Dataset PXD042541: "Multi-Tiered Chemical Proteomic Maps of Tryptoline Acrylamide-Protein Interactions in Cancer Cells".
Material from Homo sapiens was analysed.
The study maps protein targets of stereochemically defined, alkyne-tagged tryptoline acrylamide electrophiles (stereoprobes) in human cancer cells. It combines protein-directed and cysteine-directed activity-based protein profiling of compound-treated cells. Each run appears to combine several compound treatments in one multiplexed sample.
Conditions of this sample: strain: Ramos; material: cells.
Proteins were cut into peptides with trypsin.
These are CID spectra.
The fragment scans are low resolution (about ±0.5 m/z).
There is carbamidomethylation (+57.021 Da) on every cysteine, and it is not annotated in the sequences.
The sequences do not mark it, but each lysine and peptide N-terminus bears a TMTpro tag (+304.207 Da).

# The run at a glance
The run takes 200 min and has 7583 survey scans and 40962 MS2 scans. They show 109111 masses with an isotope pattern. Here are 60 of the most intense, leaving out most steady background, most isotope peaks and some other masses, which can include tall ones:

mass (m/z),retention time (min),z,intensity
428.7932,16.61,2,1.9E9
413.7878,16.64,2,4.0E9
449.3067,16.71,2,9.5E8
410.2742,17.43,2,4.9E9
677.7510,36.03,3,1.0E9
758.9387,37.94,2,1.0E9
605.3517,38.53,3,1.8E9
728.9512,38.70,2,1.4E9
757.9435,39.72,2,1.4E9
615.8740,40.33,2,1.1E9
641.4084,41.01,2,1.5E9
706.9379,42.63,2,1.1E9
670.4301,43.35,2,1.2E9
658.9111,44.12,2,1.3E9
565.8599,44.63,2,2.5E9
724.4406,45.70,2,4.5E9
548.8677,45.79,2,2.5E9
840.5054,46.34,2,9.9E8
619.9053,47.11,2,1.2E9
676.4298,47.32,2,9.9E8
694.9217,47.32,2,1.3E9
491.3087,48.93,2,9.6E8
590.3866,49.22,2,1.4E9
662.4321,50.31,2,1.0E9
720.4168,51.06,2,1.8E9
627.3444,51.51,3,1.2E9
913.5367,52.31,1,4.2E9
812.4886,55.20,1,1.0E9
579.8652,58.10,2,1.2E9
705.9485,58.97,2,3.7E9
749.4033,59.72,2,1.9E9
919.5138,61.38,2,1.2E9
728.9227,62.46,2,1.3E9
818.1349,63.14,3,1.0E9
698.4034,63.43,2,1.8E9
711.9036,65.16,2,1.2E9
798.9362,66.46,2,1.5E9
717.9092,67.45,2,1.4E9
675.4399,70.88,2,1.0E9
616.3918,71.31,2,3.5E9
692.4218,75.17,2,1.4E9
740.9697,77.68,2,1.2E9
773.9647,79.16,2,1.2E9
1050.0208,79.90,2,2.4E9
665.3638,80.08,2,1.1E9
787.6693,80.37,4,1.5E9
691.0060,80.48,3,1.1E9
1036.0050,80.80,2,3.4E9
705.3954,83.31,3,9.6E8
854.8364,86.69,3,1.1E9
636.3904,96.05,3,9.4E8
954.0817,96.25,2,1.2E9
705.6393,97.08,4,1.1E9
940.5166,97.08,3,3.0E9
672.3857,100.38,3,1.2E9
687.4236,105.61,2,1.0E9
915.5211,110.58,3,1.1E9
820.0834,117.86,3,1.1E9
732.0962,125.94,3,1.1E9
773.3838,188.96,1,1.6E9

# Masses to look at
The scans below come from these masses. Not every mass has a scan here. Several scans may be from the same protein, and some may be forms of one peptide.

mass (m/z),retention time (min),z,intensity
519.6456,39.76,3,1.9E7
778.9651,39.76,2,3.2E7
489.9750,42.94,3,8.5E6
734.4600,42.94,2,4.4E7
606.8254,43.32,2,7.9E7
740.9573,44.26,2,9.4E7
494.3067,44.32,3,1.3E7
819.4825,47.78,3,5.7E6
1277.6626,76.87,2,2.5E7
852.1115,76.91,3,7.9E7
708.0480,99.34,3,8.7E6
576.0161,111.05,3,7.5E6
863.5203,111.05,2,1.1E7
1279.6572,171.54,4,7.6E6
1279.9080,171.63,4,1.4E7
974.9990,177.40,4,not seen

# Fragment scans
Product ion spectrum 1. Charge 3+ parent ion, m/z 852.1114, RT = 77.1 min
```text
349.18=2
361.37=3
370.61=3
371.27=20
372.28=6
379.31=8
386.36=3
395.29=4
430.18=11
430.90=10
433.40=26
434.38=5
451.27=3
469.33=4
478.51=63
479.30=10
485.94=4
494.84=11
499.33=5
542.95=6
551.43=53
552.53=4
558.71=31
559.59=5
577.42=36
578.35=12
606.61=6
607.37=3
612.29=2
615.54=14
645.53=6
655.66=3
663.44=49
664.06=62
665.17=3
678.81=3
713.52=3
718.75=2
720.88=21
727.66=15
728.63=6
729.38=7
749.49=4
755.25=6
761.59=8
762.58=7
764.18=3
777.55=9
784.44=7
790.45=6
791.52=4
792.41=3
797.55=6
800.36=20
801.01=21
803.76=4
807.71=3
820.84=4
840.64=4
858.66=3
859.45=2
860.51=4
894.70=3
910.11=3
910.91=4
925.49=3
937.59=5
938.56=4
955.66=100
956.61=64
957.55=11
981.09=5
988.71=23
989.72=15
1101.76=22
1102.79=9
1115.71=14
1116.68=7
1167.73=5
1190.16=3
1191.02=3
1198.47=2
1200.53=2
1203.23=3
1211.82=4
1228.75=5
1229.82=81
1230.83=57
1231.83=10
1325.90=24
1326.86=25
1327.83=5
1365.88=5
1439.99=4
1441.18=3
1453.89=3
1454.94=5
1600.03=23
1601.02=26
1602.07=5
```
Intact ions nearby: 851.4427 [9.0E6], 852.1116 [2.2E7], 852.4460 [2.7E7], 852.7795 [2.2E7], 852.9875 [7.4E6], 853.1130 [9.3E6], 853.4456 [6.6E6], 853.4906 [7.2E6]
Interpretation: QPDSGAQIQPLCPPPSPGTFR (0.99)
Identified fragments: 430.18 (y8++); 430.90 (b6++); 433.40 (b1); 434.38 (b1 M+1); 478.51 (y9++); 551.43 (b8++); 558.71 (y10++); 577.42 (y5); 578.35 (y5 M+1); 645.53 (b3); 663.44 (y12++); 720.88 (b11++); 727.66 (y13++); 761.59 (y7); 800.36 (b12++); 858.66 (y8); 860.51 (b6); 955.66 (y9); 956.61 (y9 M+1); 988.71 (b7); 1101.76 (b8); 1102.79 (b8 M+1); 1115.71 (y10); 1116.68 (y10 M+1); 1228.75 (y11); 1229.82 (b9); 1230.83 (b9 M+1); 1325.90 (y12); 1326.86 (b10); 1327.83 (b10 M+1); 1439.99 (b11); 1441.18 (b11 M+1); 1453.89 (y13); 1600.03 (b12); 1601.02 (b12 M+1)

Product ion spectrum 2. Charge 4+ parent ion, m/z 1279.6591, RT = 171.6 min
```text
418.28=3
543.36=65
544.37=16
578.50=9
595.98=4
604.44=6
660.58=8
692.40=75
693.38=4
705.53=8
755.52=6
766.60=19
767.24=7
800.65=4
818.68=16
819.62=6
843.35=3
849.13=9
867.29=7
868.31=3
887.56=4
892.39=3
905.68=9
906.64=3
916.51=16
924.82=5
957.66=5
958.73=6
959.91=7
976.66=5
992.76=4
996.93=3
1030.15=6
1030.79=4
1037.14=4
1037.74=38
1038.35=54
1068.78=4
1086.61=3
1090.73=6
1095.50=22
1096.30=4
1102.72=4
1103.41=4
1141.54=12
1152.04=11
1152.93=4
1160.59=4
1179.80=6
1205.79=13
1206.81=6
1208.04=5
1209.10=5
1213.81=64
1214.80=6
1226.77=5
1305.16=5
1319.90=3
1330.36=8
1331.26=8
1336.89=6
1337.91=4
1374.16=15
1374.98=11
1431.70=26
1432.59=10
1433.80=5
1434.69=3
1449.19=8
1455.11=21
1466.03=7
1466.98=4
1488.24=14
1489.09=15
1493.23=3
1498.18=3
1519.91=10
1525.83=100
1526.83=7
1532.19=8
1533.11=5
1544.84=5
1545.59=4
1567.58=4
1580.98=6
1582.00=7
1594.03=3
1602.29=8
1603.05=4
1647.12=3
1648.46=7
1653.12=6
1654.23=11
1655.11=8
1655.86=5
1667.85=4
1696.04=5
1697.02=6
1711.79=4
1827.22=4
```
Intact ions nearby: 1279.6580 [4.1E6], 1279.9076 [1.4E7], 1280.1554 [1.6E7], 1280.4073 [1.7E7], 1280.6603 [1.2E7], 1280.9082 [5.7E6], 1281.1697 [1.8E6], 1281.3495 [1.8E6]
Interpretation: LWTLSANDMEDDSMDLIDSDELLDPEDLKKPDPASLR (0.99)
Identified fragments: 418.28 (b1); 543.36 (y5); 544.37 (y5 M+1); 604.44 (b2); 705.53 (b3); 755.52 (y7); 800.65 (b4-H2O); 818.68 (b4); 819.62 (b4 M+1); 905.68 (b5); 906.64 (b5 M+1); 916.51 (y19+++); 958.73 (b6-H2O); 976.66 (b6); 1037.74 (y13++); 1090.73 (b7); 1095.50 (y14++); 1152.04 (y15++); 1205.79 (b8); 1206.81 (b8 M+1); 1330.36 (y18++); 1336.89 (b9); 1337.91 (b9 M+1); 1374.16 (y19++); 1431.70 (y20++); 1466.03 (b10); 1466.98 (b10 M+1); 1488.24 (y21++); 1580.98 (b11); 1582.00 (b11 M+1); 1696.04 (b12)

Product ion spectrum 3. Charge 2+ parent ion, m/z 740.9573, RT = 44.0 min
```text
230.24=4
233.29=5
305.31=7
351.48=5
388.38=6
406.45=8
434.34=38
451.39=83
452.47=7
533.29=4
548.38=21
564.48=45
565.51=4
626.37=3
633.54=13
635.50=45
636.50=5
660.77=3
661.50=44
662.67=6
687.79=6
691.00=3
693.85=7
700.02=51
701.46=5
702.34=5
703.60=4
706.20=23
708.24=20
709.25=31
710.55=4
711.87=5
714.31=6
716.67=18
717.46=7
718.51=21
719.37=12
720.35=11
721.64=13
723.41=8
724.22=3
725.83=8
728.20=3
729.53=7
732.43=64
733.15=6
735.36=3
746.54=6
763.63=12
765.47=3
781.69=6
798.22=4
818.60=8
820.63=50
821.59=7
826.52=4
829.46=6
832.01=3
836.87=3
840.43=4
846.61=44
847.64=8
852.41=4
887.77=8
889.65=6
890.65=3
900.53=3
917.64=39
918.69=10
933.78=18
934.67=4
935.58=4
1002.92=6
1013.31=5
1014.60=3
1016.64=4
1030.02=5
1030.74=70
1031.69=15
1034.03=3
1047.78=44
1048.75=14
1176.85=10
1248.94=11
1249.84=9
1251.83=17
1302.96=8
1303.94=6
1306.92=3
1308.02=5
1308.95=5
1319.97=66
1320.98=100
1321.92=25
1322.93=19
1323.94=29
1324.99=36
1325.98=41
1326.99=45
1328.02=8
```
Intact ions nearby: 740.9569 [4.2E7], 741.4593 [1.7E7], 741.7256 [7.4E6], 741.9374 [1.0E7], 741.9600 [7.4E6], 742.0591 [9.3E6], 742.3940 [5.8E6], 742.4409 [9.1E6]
Interpretation: ENLGQALK (0.99)
Identified fragments: 406.45 (a1); 434.34 (b1); 451.39 (y1); 452.47 (y1 M+1); 548.38 (b2); 564.48 (y2); 565.51 (y2 M+1); 633.54 (a3); 635.50 (y3); 636.50 (y3 M+1); 661.50 (b3); 662.67 (b3 M+1); 701.46 (b4-NH3); 718.51 (b4); 719.37 (b4 M+1); 732.43 (parent-H2O++); 746.54 (y4-NH3); 763.63 (y4); 818.60 (a5); 820.63 (y5); 821.59 (y5 M+1); 829.46 (b5-NH3); 846.61 (b5); 847.64 (b5 M+1); 889.65 (a6); 900.53 (b6-NH3); 917.64 (b6); 918.69 (b6 M+1); 933.78 (y6); 934.67 (y6 M+1); 1030.74 (b7); 1031.69 (b7 M+1); 1047.78 (y7); 1048.75 (y7 M+1)

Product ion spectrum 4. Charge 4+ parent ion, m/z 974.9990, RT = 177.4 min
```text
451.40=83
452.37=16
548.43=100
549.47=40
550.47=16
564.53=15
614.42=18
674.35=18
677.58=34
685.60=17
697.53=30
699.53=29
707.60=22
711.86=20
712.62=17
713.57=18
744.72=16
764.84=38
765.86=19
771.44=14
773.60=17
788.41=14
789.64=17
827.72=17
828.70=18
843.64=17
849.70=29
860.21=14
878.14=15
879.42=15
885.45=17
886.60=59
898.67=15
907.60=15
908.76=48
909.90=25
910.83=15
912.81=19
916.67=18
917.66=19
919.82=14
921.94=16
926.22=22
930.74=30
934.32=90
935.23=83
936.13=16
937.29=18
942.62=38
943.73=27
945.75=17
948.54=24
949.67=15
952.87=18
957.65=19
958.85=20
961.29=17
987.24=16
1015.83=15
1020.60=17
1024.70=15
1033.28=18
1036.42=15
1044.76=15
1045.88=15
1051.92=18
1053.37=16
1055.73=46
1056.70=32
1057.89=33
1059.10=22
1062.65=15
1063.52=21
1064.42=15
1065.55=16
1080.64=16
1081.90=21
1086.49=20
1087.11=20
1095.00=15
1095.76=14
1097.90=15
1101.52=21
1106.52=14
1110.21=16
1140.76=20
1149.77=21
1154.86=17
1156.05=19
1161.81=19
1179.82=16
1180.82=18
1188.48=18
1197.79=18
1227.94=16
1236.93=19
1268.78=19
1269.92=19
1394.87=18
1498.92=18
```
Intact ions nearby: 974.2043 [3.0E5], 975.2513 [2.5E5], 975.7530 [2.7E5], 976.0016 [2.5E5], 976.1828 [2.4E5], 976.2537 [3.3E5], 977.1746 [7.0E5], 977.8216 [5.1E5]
Interpretation: none found

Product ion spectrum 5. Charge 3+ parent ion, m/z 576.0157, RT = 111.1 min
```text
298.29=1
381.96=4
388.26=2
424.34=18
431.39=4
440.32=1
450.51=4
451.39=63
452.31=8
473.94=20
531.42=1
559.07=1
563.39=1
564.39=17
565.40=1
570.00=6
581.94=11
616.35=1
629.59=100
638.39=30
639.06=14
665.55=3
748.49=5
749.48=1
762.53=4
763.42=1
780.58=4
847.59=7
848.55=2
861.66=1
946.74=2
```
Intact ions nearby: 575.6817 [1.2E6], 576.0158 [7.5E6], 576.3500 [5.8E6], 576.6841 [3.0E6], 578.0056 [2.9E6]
Interpretation: GSLADVVDTLK (0.99)
Identified fragments: 424.34 (b6++); 451.39 (y1); 452.31 (y1 M+1); 473.94 (b7++); 564.39 (y2); 565.40 (y2 M+1); 581.94 (b9++); 629.59 (b10-H2O++); 638.39 (b10++); 665.55 (y3); 748.49 (b5); 749.48 (b5 M+1); 762.53 (y4-H2O); 763.42 (y4-H2O M+1); 780.58 (y4); 847.59 (b6); 848.55 (b6 M+1); 946.74 (b7)

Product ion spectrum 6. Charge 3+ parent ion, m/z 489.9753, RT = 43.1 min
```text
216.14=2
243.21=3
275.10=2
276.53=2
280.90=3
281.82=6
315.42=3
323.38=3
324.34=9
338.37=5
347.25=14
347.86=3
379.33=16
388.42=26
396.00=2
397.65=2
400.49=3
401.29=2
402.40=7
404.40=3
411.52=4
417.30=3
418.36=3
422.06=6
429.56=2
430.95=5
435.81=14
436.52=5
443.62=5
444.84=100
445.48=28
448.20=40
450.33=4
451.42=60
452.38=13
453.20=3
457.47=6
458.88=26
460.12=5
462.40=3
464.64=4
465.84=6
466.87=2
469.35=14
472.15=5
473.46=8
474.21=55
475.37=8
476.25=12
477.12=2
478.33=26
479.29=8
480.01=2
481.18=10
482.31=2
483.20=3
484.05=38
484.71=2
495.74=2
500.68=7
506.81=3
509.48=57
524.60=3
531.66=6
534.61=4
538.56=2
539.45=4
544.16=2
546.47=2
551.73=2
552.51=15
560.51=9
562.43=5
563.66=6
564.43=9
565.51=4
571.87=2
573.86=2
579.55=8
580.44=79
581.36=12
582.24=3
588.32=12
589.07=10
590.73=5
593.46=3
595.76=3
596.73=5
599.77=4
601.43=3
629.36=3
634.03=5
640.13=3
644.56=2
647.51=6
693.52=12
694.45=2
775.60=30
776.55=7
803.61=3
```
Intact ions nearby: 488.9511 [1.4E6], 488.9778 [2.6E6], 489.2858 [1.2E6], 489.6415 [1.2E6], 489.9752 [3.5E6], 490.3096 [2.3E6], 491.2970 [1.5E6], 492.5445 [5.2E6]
Interpretation: LAASQIEK (0.98)
Identified fragments: 324.34 (b4++); 347.25 (y3++); 379.33 (b5-H2O++); 388.42 (b5++); 418.36 (b1); 435.81 (b6-H2O++); 444.84 (b6++); 451.42 (y1); 452.38 (y1 M+1); 484.05 (parent-H2O+++); 509.48 (b7++); 560.51 (b3); 580.44 (y2); 581.36 (y2 M+1); 647.51 (b4); 693.52 (y3); 694.45 (y3 M+1); 775.60 (b5); 776.55 (b5 M+1)

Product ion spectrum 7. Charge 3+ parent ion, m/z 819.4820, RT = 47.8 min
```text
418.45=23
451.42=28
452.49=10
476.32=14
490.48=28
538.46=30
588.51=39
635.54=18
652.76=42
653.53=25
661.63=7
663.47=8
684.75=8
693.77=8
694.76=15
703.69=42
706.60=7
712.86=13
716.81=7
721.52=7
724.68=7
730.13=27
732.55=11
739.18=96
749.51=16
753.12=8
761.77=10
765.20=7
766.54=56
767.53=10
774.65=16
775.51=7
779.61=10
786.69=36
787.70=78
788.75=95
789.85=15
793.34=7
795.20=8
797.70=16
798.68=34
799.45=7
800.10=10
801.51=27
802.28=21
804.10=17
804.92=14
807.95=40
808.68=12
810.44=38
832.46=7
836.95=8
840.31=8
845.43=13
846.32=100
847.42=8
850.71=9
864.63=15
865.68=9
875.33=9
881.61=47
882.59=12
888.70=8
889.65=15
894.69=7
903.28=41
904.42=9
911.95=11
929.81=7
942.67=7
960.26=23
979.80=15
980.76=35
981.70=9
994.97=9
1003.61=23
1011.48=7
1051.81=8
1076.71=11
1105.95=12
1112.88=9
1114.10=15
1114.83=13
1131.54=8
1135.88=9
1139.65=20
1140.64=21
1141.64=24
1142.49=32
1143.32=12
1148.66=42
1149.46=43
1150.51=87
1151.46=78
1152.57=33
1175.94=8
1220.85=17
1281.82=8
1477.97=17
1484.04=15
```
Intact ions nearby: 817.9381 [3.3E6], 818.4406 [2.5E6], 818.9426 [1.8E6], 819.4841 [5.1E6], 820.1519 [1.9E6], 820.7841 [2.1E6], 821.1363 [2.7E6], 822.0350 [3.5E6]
Interpretation: LKEPVETAVDNNSK (0.99)
Identified fragments: 418.45 (b1); 451.42 (y1); 452.49 (y1 M+1); 490.48 (b3++); 538.46 (y2); 588.51 (b5++); 703.69 (b7++); 730.13 (b8-H2O++); 739.18 (b8++); 749.51 (y4-NH3); 766.54 (y4); 767.53 (y4 M+1); 779.61 (b9-H2O++); 788.75 (b9++); 795.20 (y12-H2O++); 804.10 (y12++); 846.32 (b10++); 850.71 (b2); 881.61 (y5); 882.59 (y5 M+1); 903.28 (b11++); 960.26 (b12++); 979.80 (b3); 980.76 (y6); 981.70 (y6 M+1); 1003.61 (b13++); 1051.81 (y7); 1076.71 (b4); 1175.94 (b5); 1281.82 (y9); 1477.97 (y11)

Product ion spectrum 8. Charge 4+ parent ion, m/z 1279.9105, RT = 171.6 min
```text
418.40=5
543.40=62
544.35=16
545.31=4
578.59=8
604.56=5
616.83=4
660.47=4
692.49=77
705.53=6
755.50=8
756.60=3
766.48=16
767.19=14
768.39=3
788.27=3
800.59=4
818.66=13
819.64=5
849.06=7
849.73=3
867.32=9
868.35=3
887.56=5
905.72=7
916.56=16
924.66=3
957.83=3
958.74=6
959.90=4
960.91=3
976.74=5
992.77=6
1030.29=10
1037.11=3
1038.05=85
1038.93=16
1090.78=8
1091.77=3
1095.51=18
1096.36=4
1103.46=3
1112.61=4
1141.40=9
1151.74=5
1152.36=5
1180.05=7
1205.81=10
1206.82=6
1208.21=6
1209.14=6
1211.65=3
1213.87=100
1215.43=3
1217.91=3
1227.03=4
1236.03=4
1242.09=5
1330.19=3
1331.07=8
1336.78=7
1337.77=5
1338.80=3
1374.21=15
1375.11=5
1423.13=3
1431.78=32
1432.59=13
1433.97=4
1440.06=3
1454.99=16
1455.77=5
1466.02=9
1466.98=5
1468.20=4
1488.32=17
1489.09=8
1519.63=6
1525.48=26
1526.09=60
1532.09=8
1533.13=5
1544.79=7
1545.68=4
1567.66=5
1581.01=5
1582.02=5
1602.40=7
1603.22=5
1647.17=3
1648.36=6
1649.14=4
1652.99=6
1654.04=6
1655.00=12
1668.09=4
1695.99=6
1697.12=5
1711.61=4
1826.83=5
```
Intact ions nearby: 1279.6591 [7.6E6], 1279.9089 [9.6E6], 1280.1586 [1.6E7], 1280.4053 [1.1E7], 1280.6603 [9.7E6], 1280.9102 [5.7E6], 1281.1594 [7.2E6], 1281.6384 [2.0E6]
Interpretation: LWTLSANDMEDDSMDLIDSDELLDPEDLKKPDPASLR via the M+1 peak (0.40); else LWTLSANDMEDDSMDLIDSDELLDPEDLKKPDPASLR(cit) (0.10); else LWTLSAN(deam)DMEDDSMDLIDSDELLDPEDLKKPDPASLR (0.05)
Identified fragments (first sequence): 418.40 (b1); 543.40 (y5); 544.35 (y5 M+1); 604.56 (b2); 705.53 (b3); 755.50 (y7); 756.60 (y7 M+1); 800.59 (b4-H2O); 818.66 (b4); 819.64 (b4 M+1); 867.32 (y10++); 905.72 (b5); 916.56 (y19+++); 958.74 (b6-H2O); 959.90 (b6-H2O M+1); 976.74 (b6); 1030.29 (y22+++); 1038.05 (y13++); 1090.78 (b7); 1091.77 (b7 M+1); 1095.51 (y14++); 1141.40 (y25+++); 1205.81 (b8); 1206.82 (b8 M+1); 1336.78 (b9); 1337.77 (b9 M+1); 1374.21 (y19++); 1466.02 (b10); 1466.98 (b10 M+1); 1525.48 (b32+++); 1581.01 (b11); 1582.02 (b11 M+1); 1695.99 (b12); 1697.12 (b12 M+1)

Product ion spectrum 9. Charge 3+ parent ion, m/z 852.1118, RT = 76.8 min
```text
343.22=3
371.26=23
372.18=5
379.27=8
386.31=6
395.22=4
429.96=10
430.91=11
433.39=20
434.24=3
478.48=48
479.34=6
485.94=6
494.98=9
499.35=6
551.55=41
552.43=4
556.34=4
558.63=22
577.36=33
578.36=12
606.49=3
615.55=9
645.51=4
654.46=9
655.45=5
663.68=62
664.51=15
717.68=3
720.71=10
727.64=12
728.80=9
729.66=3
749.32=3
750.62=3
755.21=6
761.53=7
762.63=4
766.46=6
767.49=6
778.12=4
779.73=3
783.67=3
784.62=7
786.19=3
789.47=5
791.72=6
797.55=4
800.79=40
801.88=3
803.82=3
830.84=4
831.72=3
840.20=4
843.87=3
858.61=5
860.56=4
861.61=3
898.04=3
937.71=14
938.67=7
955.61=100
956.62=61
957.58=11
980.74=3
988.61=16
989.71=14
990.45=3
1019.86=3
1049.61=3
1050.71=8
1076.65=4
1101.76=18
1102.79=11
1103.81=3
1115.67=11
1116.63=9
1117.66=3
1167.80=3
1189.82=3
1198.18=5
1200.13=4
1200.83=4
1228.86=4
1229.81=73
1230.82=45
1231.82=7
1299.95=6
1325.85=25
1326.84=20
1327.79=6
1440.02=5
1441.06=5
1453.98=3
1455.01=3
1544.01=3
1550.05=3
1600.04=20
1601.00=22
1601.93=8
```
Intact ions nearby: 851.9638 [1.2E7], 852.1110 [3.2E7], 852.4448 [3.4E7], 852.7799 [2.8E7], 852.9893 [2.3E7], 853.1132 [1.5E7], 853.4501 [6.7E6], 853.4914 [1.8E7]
Same precursor as scan 1 and at about the same time. The peaks in common include scan 1's y9++, y10, y10++, y11, y12, y12++, y13 and y13++.
Interpretation: QPDSGAQIQPLCPPPSPGTFR (0.99)
Identified fragments: 429.96 (y8++); 430.91 (b6++); 433.39 (b1); 434.24 (b1 M+1); 478.48 (y9++); 494.98 (b7++); 551.55 (b8++); 558.63 (y10++); 577.36 (y5); 578.36 (y5 M+1); 645.51 (b3); 654.46 (y12-H2O++); 663.68 (y12++); 664.51 (y6); 720.71 (b11++); 727.64 (y13++); 761.53 (y7); 762.63 (y7 M+1); 789.47 (b5); 800.79 (b12++); 858.61 (y8); 860.56 (b6); 861.61 (b6 M+1); 955.61 (y9); 956.62 (y9 M+1); 988.61 (b7); 1101.76 (b8); 1102.79 (b8 M+1); 1115.67 (y10); 1116.63 (y10 M+1); 1228.86 (y11); 1229.81 (b9); 1230.82 (b9 M+1); 1325.85 (y12); 1440.02 (b11); 1441.06 (b11 M+1); 1453.98 (y13); 1455.01 (y13 M+1); 1600.04 (b12); 1601.00 (b12 M+1)

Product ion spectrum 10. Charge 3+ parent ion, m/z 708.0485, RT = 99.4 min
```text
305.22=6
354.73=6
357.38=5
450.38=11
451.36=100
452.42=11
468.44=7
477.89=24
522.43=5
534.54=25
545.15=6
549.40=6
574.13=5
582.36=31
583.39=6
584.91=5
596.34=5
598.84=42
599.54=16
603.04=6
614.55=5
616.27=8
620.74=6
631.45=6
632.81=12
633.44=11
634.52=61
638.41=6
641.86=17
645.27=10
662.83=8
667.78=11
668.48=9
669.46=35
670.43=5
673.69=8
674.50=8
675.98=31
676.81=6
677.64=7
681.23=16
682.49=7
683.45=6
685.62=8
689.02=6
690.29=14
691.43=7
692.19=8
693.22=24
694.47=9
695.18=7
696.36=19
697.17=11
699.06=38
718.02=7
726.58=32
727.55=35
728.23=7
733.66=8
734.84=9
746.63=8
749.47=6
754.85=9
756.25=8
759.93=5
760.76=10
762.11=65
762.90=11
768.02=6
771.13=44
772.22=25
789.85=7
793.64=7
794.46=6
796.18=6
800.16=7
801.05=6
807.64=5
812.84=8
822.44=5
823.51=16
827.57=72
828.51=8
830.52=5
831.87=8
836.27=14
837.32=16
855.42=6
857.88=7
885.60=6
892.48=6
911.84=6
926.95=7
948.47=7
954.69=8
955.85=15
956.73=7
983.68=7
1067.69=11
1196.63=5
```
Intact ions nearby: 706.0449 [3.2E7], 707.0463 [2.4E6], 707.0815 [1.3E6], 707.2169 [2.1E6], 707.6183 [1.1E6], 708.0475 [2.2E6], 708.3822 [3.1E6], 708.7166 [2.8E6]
Interpretation: YNLQMLEAEGSMK (0.99)
Identified fragments: 451.36 (y1); 452.42 (y1 M+1); 468.44 (b1); 477.89 (b5++); 534.54 (b6++); 582.36 (y2 or b2); 584.91 (y8++); 598.84 (b7++); 634.52 (b8++); 669.46 (y3); 670.43 (y3 M+1); 699.06 (b9++); 726.58 (y4); 727.55 (b10++); 762.11 (b11-H2O++ or y11-H2O++); 771.13 (y11++ or b11++); 823.51 (b4); 827.57 (b12-H2O++); 855.42 (y5); 954.69 (b5); 1067.69 (b6); 1196.63 (b7)

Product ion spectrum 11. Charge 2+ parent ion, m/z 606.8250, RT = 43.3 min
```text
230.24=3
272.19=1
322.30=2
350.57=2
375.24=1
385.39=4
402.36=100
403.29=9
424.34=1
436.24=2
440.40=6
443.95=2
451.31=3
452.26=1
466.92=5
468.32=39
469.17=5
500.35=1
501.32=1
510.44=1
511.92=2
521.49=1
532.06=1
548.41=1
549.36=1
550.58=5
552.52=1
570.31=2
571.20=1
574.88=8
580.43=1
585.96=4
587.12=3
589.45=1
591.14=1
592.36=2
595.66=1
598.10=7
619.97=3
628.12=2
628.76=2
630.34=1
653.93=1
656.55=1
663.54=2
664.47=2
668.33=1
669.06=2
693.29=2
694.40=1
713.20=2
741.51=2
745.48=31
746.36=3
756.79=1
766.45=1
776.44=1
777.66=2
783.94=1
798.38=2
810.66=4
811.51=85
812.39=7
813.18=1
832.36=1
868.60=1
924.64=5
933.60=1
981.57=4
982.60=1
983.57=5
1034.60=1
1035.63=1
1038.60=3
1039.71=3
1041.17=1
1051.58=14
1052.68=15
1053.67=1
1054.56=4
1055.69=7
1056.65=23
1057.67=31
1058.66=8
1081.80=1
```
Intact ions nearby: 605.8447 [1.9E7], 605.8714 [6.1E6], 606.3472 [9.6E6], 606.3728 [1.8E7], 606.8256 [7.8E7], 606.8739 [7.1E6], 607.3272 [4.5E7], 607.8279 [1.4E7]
Interpretation: YPMDLGGR (0.90)
Identified fragments: 385.39 (y4-NH3); 402.36 (y4); 403.29 (y4 M+1); 440.40 (a1); 468.32 (b1); 469.17 (b1 M+1); 598.10 (parent-H2O++); 745.48 (y7); 746.36 (y7 M+1); 811.51 (b4); 812.39 (b4 M+1); 924.64 (b5); 981.57 (b6); 982.60 (b6 M+1); 1038.60 (b7)

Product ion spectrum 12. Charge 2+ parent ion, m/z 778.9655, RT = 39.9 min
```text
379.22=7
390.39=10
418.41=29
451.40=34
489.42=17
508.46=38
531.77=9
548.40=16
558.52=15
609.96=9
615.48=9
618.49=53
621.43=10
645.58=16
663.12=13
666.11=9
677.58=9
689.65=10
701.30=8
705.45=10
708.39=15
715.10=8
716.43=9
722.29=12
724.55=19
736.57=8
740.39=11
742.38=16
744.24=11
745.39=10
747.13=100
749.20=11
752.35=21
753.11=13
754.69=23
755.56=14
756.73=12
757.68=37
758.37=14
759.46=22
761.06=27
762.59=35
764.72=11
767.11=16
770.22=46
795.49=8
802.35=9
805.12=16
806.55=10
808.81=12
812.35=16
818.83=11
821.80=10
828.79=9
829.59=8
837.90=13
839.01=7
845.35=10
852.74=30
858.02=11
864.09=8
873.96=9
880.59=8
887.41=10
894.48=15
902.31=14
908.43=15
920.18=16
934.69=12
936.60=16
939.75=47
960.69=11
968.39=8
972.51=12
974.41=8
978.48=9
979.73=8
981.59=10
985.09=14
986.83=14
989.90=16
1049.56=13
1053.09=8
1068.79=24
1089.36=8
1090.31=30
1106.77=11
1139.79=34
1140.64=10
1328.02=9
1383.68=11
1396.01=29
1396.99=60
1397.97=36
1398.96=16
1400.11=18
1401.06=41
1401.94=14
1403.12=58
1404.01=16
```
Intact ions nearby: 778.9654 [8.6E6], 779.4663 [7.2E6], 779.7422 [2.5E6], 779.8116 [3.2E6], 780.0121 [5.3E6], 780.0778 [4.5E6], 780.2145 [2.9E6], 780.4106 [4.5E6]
Interpretation: LAESGSSLGK (0.99)
Identified fragments: 390.39 (a1); 418.41 (b1); 451.40 (y1); 489.42 (b2); 508.46 (y2); 618.49 (b3); 621.43 (y3); 677.58 (a4); 705.45 (b4); 762.59 (b5); 770.22 (parent-H2O++); 795.49 (y5); 852.74 (y6); 936.60 (b7); 939.75 (y7); 1068.79 (y8); 1106.77 (b9); 1139.79 (y9); 1140.64 (y9 M+1)

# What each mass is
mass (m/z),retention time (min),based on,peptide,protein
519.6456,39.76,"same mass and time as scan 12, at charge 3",LAESGSSLGK,FLAD1
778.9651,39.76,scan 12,LAESGSSLGK,FLAD1
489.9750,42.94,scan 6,LAASQIEK,SOX5 (or a close relative)
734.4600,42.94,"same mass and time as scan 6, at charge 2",LAASQIEK,SOX5 (or a close relative)
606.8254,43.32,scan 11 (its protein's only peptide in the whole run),YPMDLGGR,DERL1 (rests on one peptide)
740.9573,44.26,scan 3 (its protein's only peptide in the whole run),ENLGQALK,HAUS5 (rests on one peptide)
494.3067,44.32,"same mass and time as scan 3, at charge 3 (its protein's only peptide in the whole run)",ENLGQALK,HAUS5 (rests on one peptide)
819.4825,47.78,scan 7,LKEPVETAVDNNSK,CIAPIN1
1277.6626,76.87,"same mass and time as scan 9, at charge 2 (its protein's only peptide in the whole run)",QPDSGAQIQPLCPPPSPGTFR,NIBAN3 (or a close relative) (rests on one peptide)
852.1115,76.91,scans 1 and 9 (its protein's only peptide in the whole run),QPDSGAQIQPLCPPPSPGTFR,NIBAN3 (or a close relative) (rests on one peptide)
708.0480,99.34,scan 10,YNLQMLEAEGSMK,FLAD1
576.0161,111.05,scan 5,GSLADVVDTLK,SOX5 (or a close relative)
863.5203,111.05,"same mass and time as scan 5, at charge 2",GSLADVVDTLK,SOX5 (or a close relative)
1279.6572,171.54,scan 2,LWTLSANDMEDDSMDLIDSDELLDPEDLKKPDPASLR,CIAPIN1
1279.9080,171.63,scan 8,LWTLSANDMEDDSMDLIDSDELLDPEDLKKPDPASLR via the M+1 peak (only a guess),"CIAPIN1, if the peptide is right"
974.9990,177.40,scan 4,no label,-

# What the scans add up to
- Scans 2 and 7: 2 peptides of Anamorsin (CIAPIN1, Q6FI81). These scans cover residues 95-108 and 197-233 of its 312 residues. Scan 8 may belong here too.
- Scans 5 and 6: 2 peptides of Transcription factor SOX-5 (SOX5, P35711). These scans cover residues 137-147 and 226-233 of its 763 residues. Each could also come from a close relative.
- Scans 10 and 12: 2 peptides of FAD synthase (FLAD1, Q8NFF5). These scans cover residues 369-378 and 456-468 of its 587 residues.